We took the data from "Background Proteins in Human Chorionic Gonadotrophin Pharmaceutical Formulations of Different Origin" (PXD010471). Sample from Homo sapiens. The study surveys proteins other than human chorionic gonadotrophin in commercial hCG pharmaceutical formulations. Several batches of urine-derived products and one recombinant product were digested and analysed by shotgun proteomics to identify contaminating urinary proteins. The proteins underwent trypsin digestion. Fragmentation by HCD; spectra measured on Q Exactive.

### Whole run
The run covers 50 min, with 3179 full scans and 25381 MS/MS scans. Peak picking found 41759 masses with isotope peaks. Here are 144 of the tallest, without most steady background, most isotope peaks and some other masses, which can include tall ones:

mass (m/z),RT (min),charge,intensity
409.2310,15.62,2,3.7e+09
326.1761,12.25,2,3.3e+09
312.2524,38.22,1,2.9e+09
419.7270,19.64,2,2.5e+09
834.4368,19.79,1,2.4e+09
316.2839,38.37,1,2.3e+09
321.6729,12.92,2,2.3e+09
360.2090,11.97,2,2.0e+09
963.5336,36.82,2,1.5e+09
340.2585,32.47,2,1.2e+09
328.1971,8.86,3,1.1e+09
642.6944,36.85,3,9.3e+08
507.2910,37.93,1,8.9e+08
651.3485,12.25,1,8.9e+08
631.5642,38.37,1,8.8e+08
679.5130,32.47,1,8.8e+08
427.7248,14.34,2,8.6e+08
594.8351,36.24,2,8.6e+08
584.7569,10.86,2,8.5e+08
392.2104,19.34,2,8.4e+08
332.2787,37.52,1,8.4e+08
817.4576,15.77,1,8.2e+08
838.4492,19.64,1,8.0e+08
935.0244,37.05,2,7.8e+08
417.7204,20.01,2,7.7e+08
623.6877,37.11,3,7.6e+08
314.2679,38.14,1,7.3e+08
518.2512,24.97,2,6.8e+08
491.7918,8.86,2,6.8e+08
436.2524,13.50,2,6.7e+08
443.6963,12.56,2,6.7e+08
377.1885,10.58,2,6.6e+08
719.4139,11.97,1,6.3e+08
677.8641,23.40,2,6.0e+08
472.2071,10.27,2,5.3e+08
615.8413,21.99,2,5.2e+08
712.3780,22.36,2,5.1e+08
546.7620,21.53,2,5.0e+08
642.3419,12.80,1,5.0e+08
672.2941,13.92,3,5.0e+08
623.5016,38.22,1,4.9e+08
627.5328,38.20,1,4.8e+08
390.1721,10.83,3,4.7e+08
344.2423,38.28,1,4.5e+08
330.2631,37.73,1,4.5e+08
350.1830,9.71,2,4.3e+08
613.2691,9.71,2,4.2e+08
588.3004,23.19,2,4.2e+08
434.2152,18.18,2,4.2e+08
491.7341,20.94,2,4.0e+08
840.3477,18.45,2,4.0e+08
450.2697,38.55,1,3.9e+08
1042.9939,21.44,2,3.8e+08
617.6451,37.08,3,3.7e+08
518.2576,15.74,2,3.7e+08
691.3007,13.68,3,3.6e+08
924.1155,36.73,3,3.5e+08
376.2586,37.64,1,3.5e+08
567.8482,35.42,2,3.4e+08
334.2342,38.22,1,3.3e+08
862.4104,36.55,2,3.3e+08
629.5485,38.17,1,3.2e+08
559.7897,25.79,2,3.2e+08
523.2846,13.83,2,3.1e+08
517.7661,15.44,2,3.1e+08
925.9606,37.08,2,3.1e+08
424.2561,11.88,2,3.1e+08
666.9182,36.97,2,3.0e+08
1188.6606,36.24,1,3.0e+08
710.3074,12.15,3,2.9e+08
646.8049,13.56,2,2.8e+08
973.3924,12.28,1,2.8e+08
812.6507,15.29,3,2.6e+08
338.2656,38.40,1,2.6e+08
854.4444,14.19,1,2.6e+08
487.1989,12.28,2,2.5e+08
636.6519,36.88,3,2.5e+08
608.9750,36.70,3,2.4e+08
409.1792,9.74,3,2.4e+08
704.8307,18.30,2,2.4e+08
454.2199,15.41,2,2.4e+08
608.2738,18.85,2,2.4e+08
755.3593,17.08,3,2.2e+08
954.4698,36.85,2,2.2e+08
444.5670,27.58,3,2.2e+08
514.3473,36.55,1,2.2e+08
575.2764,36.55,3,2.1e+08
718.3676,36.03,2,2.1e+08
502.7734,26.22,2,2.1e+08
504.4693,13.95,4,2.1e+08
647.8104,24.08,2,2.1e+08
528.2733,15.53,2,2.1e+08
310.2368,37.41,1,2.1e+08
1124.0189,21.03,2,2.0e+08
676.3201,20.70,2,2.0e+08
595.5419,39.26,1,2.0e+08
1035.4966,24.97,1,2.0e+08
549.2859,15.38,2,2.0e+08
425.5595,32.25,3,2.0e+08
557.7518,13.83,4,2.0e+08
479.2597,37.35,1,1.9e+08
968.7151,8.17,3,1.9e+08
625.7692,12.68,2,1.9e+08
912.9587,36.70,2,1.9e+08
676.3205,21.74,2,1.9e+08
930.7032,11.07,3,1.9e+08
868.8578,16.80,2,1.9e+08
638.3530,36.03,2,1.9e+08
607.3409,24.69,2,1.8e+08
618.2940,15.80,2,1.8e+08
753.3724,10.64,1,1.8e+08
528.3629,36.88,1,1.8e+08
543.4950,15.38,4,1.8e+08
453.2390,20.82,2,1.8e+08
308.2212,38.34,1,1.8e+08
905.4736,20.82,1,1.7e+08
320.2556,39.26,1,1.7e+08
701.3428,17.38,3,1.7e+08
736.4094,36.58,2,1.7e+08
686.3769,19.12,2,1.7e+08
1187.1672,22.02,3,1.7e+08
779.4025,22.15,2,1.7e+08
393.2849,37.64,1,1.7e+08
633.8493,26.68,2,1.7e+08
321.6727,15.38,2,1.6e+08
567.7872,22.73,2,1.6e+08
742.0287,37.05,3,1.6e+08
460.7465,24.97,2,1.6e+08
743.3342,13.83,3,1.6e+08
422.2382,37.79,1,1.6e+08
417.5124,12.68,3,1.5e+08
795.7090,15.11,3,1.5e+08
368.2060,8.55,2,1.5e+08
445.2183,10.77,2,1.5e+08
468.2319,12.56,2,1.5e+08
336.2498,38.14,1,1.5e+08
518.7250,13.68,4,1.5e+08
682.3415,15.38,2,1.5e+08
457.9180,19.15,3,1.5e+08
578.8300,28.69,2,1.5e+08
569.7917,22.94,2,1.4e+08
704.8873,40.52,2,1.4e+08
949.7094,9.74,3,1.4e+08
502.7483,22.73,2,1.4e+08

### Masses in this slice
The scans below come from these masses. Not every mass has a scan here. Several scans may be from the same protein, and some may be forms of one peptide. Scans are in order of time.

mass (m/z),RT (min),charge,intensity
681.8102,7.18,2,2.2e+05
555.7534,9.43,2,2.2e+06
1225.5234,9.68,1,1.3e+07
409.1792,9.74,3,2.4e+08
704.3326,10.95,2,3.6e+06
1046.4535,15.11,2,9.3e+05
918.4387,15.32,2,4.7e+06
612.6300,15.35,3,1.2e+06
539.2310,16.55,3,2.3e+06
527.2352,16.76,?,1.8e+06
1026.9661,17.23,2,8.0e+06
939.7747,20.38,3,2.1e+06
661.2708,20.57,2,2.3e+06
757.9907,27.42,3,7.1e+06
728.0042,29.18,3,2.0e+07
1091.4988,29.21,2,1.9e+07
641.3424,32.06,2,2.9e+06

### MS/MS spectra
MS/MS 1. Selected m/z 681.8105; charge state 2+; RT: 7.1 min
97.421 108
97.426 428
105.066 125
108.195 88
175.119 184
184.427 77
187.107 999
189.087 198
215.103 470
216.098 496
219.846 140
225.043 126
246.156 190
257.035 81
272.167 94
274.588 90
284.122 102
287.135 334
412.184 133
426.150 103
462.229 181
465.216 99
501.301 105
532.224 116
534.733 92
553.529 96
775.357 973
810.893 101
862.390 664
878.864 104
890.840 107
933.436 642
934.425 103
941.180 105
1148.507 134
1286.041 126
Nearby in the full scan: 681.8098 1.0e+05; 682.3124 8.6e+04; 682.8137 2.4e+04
Sequences that fit:
  DVSQASPSESEAR [almost certain, 99%]
From: Leukocyte-associated immunoglobulin-like receptor 1 (LAIR1, Q6GTX8)
Interpreted peaks: y1 at 175.12, a2 at 187.11, b2 at 215.10, internal SQ at 216.10, y2 at 246.16, b3-H2O at 284.12, internal SQA at 287.14, b4-H2O at 412.18, y4 at 462.23, y7 at 775.36, y8 at 862.39, y9 at 933.44, y11 at 1148.51

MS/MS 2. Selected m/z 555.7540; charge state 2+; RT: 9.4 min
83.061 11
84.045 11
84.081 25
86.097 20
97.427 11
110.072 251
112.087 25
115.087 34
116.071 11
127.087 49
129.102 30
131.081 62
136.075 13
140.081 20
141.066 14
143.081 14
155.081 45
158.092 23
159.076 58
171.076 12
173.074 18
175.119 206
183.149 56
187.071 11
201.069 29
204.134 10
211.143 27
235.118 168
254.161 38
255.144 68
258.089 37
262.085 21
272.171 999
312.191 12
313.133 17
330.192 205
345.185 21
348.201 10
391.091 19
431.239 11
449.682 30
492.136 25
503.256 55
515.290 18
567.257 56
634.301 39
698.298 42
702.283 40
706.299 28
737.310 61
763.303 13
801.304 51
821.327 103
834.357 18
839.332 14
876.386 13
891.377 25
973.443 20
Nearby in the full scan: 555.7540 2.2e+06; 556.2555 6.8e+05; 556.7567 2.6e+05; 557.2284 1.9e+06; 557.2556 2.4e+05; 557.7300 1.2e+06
Sequences that fit:
  HPLTC[Carbamidomethyl]DDPR [almost certain, 99%]
From: Choriogonadotropin subunit beta 3 (CGB3, P0DN86) (or a close relative)
Interpreted peaks: imm. L/I at 86.10, imm. H at 110.07, imm. R-NH3 at 112.09, y1-NH3 at 158.09, y1 at 175.12, internal PL-CO at 183.15, internal PL at 211.14, b2 at 235.12, y2-H2O at 254.16, y2-NH3 at 255.14, internal TC[Carbamidomethyl] at 262.09, y2 at 272.17, internal PLT at 312.19, b3-H2O at 330.19, b3 at 348.20, internal C[Carbamidomethyl]DD at 391.09, b4-H2O at 431.24, internal TC[Carbamidomethyl]DD at 492.14, b6-H2O at 706.30, y6 at 763.30, b7-H2O at 821.33, b7 at 839.33, y7 at 876.39, y8 at 973.44

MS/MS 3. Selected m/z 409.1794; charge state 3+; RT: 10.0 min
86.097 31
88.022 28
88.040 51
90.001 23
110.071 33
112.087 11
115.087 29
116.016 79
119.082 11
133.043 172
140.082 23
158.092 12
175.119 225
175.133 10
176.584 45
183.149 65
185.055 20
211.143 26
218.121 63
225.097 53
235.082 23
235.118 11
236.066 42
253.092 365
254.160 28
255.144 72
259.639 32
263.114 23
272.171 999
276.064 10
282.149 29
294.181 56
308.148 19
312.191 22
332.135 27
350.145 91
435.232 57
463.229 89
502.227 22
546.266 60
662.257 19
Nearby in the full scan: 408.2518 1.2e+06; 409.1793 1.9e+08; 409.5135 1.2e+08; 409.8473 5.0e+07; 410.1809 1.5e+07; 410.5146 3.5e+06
Relative to scan 2, the neutral mass is about 115.02 Da heavier. The peaks in common include scan 2's y1 and y2. Shifted by that mass: that scan's b2 to 350.15 (b3 here), b3 to 463.23 (b4 here).
Sequences that fit:
  DHPLTC[Carbamidomethyl]DDPR [almost certain, 99%]
From: Choriogonadotropin subunit beta 3 (CGB3, P0DN86) (or a close relative)
Interpreted peaks: imm. L/I at 86.10, a1 at 88.04, imm. H at 110.07, imm. R-NH3 at 112.09, imm. C(cam) at 133.04, y1-NH3 at 158.09, y1 at 175.12, internal PL-CO at 183.15, internal PL at 211.14, a2 at 225.10, b2-H2O at 235.08, internal HP at 235.12, b2 at 253.09, y2-H2O at 254.16, y2-NH3 at 255.14, y2 at 272.17, internal C[Carbamidomethyl]D at 276.06, internal PLT-H2O at 294.18, internal PLT at 312.19, b3-H2O at 332.14, b3 at 350.15, a4 at 435.23, b4 at 463.23, y4 at 502.23, b5-H2O at 546.27, y5 at 662.26

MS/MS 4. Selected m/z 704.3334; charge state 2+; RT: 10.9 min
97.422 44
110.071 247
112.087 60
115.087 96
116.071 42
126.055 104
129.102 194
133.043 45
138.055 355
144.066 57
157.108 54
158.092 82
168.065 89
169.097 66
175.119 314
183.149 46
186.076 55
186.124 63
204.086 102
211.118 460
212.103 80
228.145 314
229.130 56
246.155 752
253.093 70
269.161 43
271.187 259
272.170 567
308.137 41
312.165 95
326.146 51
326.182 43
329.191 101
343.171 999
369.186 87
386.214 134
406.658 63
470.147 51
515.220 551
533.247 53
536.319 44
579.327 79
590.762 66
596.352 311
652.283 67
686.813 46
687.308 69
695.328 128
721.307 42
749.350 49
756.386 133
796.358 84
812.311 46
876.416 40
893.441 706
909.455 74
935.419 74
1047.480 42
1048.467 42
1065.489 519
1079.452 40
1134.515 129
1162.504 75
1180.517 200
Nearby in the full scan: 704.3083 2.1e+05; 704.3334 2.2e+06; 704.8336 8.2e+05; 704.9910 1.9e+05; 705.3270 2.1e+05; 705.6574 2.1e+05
Sequences that fit:
  ARN[Deamidated]GDHC[Carbamidomethyl]PLGPGR [almost certain, 99%]
From: Growth/differentiation factor 15 (GDF15, Q99988)
Interpreted peaks: imm. H at 110.07, imm. R-NH3 at 112.09, imm. C(cam) at 133.04, y1-H2O at 157.11, y1-NH3 at 158.09, y1 at 175.12, b2-NH3 at 211.12, internal GPG at 212.10, b2 at 228.15, internal DH at 253.09, y3-NH3 at 312.17, b3-NH3 at 326.15, y3 at 329.19, b3 at 343.17, y4-NH3 at 369.19, y4 at 386.21, b7^2 at 406.66, internal GDHC[Carbamidomethyl] at 470.15, b5 at 515.22, y10^2 at 533.25, y6-NH3 at 579.33, y11^2 at 590.76, y6 at 596.35, b6 at 652.28, precursor-H2O^2 at 695.33, y7 at 756.39, b7 at 812.31, y8-NH3 at 876.42, y8 at 893.44, y10-H2O at 1047.48, y10-NH3 at 1048.47, y10 at 1065.49, y11-H2O at 1162.50, y11 at 1180.52

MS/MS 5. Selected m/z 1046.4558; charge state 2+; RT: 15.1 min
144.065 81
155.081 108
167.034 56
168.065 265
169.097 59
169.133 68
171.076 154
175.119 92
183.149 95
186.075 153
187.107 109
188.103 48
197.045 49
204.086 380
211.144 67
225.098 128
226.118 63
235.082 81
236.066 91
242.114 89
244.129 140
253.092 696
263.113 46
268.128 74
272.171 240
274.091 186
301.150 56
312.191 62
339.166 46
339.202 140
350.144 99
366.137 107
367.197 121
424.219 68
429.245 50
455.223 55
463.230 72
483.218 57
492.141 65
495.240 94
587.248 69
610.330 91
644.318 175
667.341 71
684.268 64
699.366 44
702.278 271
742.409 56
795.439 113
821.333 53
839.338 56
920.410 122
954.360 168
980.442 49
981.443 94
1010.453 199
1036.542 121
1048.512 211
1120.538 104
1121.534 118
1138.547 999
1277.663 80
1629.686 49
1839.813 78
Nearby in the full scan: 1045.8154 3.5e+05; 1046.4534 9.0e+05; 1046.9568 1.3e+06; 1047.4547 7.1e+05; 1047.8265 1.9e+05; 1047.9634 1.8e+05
Compared with scan 3, this peptide measures about 866.38 Da heavier. The peaks in common include that scan's b2, b3 and b4. Moved by the same mass: scan 3's y2 to 1138.55 (y10 here).
Sequences that fit:
  DHPLTC[Carbamidomethyl]DDPRFQDSSSSK [highly likely, 90%]
From: Choriogonadotropin subunit beta 3 (CGB3, P0DN86) (or a close relative)
Interpreted peaks: a2 at 225.10, b2-H2O at 235.08, b2 at 253.09, internal PLT at 312.19, b3 at 350.14, b4 at 463.23, internal TC[Carbamidomethyl]DD at 492.14, y5 at 495.24, internal PLTC[Carbamidomethyl]D at 587.25, internal PRFQD at 644.32, internal PLTC[Carbamidomethyl]DD at 702.28, b7 at 839.34, y16^2 at 920.41, b8 at 954.36, y10-H2O at 1120.54, y10-H2O iso1 at 1121.53, y10 at 1138.55, y14 at 1629.69, y16 at 1839.81

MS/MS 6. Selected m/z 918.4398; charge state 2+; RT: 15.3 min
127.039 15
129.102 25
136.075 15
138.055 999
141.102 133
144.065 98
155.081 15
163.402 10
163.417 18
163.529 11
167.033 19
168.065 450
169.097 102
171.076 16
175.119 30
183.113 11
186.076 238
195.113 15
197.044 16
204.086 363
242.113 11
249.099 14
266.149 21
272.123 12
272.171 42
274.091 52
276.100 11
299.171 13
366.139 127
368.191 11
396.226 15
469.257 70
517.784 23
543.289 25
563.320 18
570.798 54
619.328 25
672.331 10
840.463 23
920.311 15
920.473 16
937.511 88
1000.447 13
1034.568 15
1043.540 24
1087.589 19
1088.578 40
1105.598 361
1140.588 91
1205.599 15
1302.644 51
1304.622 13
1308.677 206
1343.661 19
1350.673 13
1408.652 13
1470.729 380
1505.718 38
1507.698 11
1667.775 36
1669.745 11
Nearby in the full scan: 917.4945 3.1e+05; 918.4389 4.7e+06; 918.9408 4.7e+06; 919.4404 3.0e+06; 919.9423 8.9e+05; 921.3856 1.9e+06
Sequences that fit:
  APPPSLPSPSR + O-linked sugar of composition HexNAc2Hex2 (+730.264 Da) (site open) [highly likely, 90%]
From: Choriogonadotropin subunit beta 3 (CGB3, P0DN86) (or a close relative)
Interpreted peaks: HexNAc fragment oxonium at 138.06, a2 at 141.10, HexNAc fragment oxonium at 144.07, HexNAc-2H2O oxonium at 168.07, b2 at 169.10, y1 at 175.12, HexNAc-H2O oxonium at 186.08, internal PP at 195.11, HexNAc oxonium at 204.09, b3 at 266.15, internal SPS at 272.12, HexHexNAc oxonium at 366.14, y9^2 at 469.26, y10^2 at 517.78, y5 at 543.29, b6 at 563.32, y8 at 840.46, y9-NH3 at 920.47, y9 at 937.51, y10 at 1034.57, Y0 at 1105.60, Y1 at 1308.68

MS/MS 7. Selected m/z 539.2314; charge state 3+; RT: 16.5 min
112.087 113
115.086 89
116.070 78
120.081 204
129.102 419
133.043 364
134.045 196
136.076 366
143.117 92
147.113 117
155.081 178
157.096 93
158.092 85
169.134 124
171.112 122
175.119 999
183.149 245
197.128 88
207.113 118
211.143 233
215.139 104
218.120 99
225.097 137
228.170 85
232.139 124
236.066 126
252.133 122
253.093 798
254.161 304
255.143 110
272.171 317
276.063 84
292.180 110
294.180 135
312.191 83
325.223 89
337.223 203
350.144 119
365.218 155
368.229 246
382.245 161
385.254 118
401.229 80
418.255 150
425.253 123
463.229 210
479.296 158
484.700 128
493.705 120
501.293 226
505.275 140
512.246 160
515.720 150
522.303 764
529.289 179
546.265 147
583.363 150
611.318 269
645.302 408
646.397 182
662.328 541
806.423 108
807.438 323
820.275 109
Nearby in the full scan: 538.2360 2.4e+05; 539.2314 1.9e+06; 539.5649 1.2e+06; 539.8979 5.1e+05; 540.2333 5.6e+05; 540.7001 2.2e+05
Against scan 3, this peptide measures about 390.16 Da heavier. The peaks in common include that scan's b2, b3 and b4. Shifted by that mass: scan 3's y2 to 662.33 (y5 here).
Sequences that fit:
  DHPLTC[Carbamidomethyl]DDPRFQD [more likely than not, 75%]
From: Choriogonadotropin subunit beta 3 (CGB3, P0DN86) (or a close relative), if the peptide is right
Interpreted peaks: imm. R-NH3 at 112.09, imm. F at 120.08, imm. C(cam) at 133.04, y1 at 134.05, a2 at 225.10, b2 at 253.09, internal PLT-H2O at 294.18, internal PLT at 312.19, b3 at 350.14, internal PRF at 401.23, b4 at 463.23, internal PRFQ at 529.29, b5-H2O at 546.27, y5-NH3 at 645.30, y5 at 662.33

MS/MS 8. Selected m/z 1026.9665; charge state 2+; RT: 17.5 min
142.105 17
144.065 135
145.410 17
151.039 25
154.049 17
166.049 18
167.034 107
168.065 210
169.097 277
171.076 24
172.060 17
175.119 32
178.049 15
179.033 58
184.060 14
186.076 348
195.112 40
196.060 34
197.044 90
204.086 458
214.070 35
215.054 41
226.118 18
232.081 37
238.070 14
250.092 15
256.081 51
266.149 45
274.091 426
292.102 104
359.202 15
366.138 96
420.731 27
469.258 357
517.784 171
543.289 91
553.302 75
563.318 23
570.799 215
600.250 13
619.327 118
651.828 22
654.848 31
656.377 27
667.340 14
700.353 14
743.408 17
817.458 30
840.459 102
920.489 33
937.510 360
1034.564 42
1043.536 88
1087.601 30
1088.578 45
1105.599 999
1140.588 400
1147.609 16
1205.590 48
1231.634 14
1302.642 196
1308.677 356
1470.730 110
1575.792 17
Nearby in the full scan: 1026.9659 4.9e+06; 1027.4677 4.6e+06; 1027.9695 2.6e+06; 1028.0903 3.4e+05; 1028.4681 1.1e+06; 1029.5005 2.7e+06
Sequences that fit:
  APPPSLPSPSR, carrying O-linked sugar of composition HexNAc1Hex1NeuAc2 (+947.323 Da) at an undetermined site [highly likely, 90%]
From: Choriogonadotropin subunit beta 3 (CGB3, P0DN86) (or a close relative)
Interpreted peaks: HexNAc fragment oxonium at 144.07, HexNAc-2H2O oxonium at 168.07, b2 at 169.10, y1 at 175.12, HexNAc-H2O oxonium at 186.08, internal PP at 195.11, HexNAc oxonium at 204.09, b3 at 266.15, NeuAc-H2O oxonium at 274.09, NeuAc oxonium at 292.10, y3 at 359.20, HexHexNAc oxonium at 366.14, y8^2 at 420.73, y9^2 at 469.26, y10^2 at 517.78, y5 at 543.29, Y0^2 at 553.30, b6 at 563.32, Y1^2 at 654.85, y6 at 656.38, y7 at 743.41, y8 at 840.46, y9-NH3 at 920.49, y9 at 937.51, y10 at 1034.56, Y0 at 1105.60, Y1 at 1308.68

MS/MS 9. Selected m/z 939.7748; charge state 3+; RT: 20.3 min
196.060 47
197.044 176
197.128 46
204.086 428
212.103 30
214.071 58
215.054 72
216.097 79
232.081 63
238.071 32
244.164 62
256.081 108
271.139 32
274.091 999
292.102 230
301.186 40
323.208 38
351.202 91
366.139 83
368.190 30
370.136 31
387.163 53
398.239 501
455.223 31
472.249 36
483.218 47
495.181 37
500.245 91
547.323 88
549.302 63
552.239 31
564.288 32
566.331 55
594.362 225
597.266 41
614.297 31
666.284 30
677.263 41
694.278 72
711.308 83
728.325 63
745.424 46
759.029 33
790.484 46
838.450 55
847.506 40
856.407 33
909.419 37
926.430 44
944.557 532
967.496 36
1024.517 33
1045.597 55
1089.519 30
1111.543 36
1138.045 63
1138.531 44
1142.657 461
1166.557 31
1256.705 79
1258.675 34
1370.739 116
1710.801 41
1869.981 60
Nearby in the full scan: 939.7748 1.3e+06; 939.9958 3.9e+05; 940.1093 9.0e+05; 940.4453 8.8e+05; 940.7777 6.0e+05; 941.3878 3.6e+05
Sequences that fit:
  SQGNINNPTPGPVPVPGPK and O-linked sugar of composition HexNAc1Hex1NeuAc2 (+947.323 Da), position not fixed by the fragments [highly likely, 90%]
From: Ecto-ADP-ribosyltransferase 3 (ART3, Q13508)
Interpreted peaks: internal PV at 197.13, HexNAc oxonium at 204.09, internal NP at 212.10, b2 at 216.10, y2 at 244.16, NeuAc-H2O oxonium at 274.09, NeuAc oxonium at 292.10, y3 at 301.19, internal PGPV at 351.20, HexHexNAc oxonium at 366.14, b4-NH3 at 370.14, b4 at 387.16, y4 at 398.24, a5 at 472.25, b5-NH3 at 483.22, b5 at 500.25, internal PGPVPV at 547.32, internal PTPGPV at 549.30, y6 at 594.36, b6-NH3 at 597.27, b6 at 614.30, b7-NH3 at 711.31, b7 at 728.33, y8 at 790.48, y9 at 847.51, b9-NH3 at 909.42, b9 at 926.43, y10 at 944.56, y11 at 1045.60, y12 at 1142.66, y13 at 1256.71, y14 at 1370.74, Y0 at 1869.98

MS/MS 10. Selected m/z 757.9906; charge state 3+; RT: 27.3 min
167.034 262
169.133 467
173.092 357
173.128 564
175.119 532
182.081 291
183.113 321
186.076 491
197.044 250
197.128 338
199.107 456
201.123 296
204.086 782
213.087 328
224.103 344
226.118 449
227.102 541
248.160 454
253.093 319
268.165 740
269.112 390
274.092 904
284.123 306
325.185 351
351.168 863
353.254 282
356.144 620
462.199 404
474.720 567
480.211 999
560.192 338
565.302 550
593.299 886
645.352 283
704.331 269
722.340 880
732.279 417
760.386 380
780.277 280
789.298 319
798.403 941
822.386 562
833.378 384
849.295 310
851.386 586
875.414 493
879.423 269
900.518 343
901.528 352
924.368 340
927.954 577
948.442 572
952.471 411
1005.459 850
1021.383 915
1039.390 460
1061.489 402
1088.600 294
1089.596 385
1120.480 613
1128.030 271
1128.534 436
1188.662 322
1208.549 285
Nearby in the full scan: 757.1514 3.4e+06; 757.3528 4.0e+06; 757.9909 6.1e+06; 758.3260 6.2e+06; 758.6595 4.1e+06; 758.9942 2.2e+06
Sequences that fit:
  ATFGCHDGYSLDGPEEIECTK [almost certain, 99%]
From: Beta-2-glycoprotein 1 (APOH, P02749)
Interpreted peaks: b2 at 173.09, y2 at 248.16, internal GPE at 284.12, y3 at 351.17, internal PEE at 356.14, y4-H2O at 462.20, y8^2 at 474.72, y4 at 480.21, y5 at 593.30, y6-H2O at 704.33, y6 at 722.34, b7 at 732.28, b8 at 789.30, y7-H2O at 833.38, y7 at 851.39, y8 at 948.44, y9 at 1005.46, b10-H2O at 1021.38, b10 at 1039.39, y10 at 1120.48

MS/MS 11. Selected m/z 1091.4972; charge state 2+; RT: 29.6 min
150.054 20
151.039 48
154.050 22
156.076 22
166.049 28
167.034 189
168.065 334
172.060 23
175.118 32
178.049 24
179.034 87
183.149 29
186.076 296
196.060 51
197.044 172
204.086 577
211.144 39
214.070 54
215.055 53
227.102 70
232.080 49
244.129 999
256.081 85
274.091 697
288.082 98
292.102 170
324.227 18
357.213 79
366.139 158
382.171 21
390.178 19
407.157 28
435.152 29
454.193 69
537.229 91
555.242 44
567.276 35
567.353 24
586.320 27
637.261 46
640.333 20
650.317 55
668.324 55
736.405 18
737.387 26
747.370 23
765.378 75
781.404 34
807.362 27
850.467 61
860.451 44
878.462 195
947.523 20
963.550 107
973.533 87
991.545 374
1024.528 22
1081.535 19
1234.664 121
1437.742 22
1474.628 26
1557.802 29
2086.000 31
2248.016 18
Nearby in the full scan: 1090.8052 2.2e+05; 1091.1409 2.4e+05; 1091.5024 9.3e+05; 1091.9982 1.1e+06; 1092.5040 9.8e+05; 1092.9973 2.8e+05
Sequences that fit:
  LPGPSDTPILPQ with O-linked sugar of composition HexNAc1Hex1NeuAc2 (+947.323 Da) (unlocalised) [highly likely, 90%]
From: Choriogonadotropin subunit beta 3 (CGB3, P0DN86) (or a close relative)
Interpreted peaks: HexNAc-2H2O oxonium at 168.07, a2 at 183.15, HexNAc-H2O oxonium at 186.08, HexNAc oxonium at 204.09, b2 at 211.14, y2-NH3 at 227.10, y2 at 244.13, NeuAc-H2O oxonium at 274.09, NeuAc oxonium at 292.10, internal PIL at 324.23, y3 at 357.21, HexHexNAc oxonium at 366.14, internal PGPSD at 454.19, internal PGPSDT at 555.24, b6 at 567.28, y5 at 567.35, a7 at 640.33, b7-H2O at 650.32, b7 at 668.32, a8 at 737.39, b8-H2O at 747.37, b8 at 765.38, a9 at 850.47, b9-H2O at 860.45, b9 at 878.46, a10 at 963.55, b10-H2O at 973.53, b10 at 991.55, y10 at 1024.53, Y0 at 1234.66, Y1 at 1437.74

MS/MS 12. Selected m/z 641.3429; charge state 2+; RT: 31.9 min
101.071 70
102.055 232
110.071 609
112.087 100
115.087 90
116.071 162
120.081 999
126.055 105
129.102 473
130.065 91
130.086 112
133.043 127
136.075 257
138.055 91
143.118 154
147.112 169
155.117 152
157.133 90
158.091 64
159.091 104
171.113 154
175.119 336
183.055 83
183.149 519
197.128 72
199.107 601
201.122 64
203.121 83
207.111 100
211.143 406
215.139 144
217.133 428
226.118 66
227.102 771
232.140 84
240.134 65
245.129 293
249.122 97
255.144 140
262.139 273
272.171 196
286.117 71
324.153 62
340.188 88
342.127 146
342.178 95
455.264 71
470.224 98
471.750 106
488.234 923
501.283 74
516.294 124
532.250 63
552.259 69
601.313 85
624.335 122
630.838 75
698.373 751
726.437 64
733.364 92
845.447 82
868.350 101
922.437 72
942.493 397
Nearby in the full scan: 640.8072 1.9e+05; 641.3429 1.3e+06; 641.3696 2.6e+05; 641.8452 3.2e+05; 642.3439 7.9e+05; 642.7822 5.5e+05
Sequences that fit:
  IPEPFPLPEDK [almost certain, 99%]
From: Ecto-ADP-ribosyltransferase 3 (ART3, Q13508)
Interpreted peaks: imm. E at 102.06, imm. F at 120.08, y1-H2O at 129.10, y1-NH3 at 130.09, y1 at 147.11, a2 at 183.15, b2 at 211.14, y2 at 262.14, internal PEP at 324.15, b3 at 340.19, internal PED at 342.13, internal PFP at 342.18, internal PFPL at 455.26, y4-H2O at 470.22, y8^2 at 471.75, y4 at 488.23, y5 at 601.31, y6 at 698.37, y7 at 845.45, y8 at 942.49

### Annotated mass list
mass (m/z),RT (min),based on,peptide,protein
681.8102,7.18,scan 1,DVSQASPSESEAR,LAIR1
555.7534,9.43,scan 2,HPLTC[Carbamidomethyl]DDPR,CGB3 (or a close relative)
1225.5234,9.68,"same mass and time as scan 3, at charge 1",DHPLTC[Carbamidomethyl]DDPR,CGB3 (or a close relative)
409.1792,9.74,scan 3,DHPLTC[Carbamidomethyl]DDPR,CGB3 (or a close relative)
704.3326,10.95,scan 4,ARN[Deamidated]GDHC[Carbamidomethyl]PLGPGR,GDF15
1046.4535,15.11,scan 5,DHPLTC[Carbamidomethyl]DDPRFQDSSSSK,CGB3 (or a close relative)
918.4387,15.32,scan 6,APPPSLPSPSR with O-linked sugar of composition HexNAc2Hex2 (+730.264 Da) (unlocalised),CGB3 (or a close relative)
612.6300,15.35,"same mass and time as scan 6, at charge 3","APPPSLPSPSR, carrying O-linked sugar of composition HexNAc2Hex2 (+730.264 Da) at an undetermined site",CGB3 (or a close relative)
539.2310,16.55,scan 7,DHPLTC[Carbamidomethyl]DDPRFQD (uncertain),"CGB3 (or a close relative), if the peptide is right"
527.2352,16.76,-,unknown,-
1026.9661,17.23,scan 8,"APPPSLPSPSR, carrying O-linked sugar of composition HexNAc1Hex1NeuAc2 (+947.323 Da) at an undetermined site",CGB3 (or a close relative)
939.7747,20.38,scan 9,"SQGNINNPTPGPVPVPGPK and O-linked sugar of composition HexNAc1Hex1NeuAc2 (+947.323 Da), position not fixed by the fragments",ART3
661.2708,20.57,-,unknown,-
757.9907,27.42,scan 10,ATFGCHDGYSLDGPEEIECTK,APOH
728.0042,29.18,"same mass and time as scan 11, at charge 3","LPGPSDTPILPQ plus O-linked sugar of composition HexNAc1Hex1NeuAc2 (+947.323 Da), site not determined",CGB3 (or a close relative)
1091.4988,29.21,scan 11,"LPGPSDTPILPQ, carrying O-linked sugar of composition HexNAc1Hex1NeuAc2 (+947.323 Da) at an undetermined site",CGB3 (or a close relative)
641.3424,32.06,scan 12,IPEPFPLPEDK,ART3

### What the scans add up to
- Scans 2, 3, 5, 6, 8 and 11: 5 peptides of Choriogonadotropin subunit beta 3 (CGB3, P0DN86). These scans cover residues 125-165 of its 165 residues. Each could also come from a close relative. Scan 7 may belong here too.
- Scans 9 and 12: 2 peptides of Ecto-ADP-ribosyltransferase 3 (ART3, Q13508). These scans cover residues 327-356 of its 389 residues.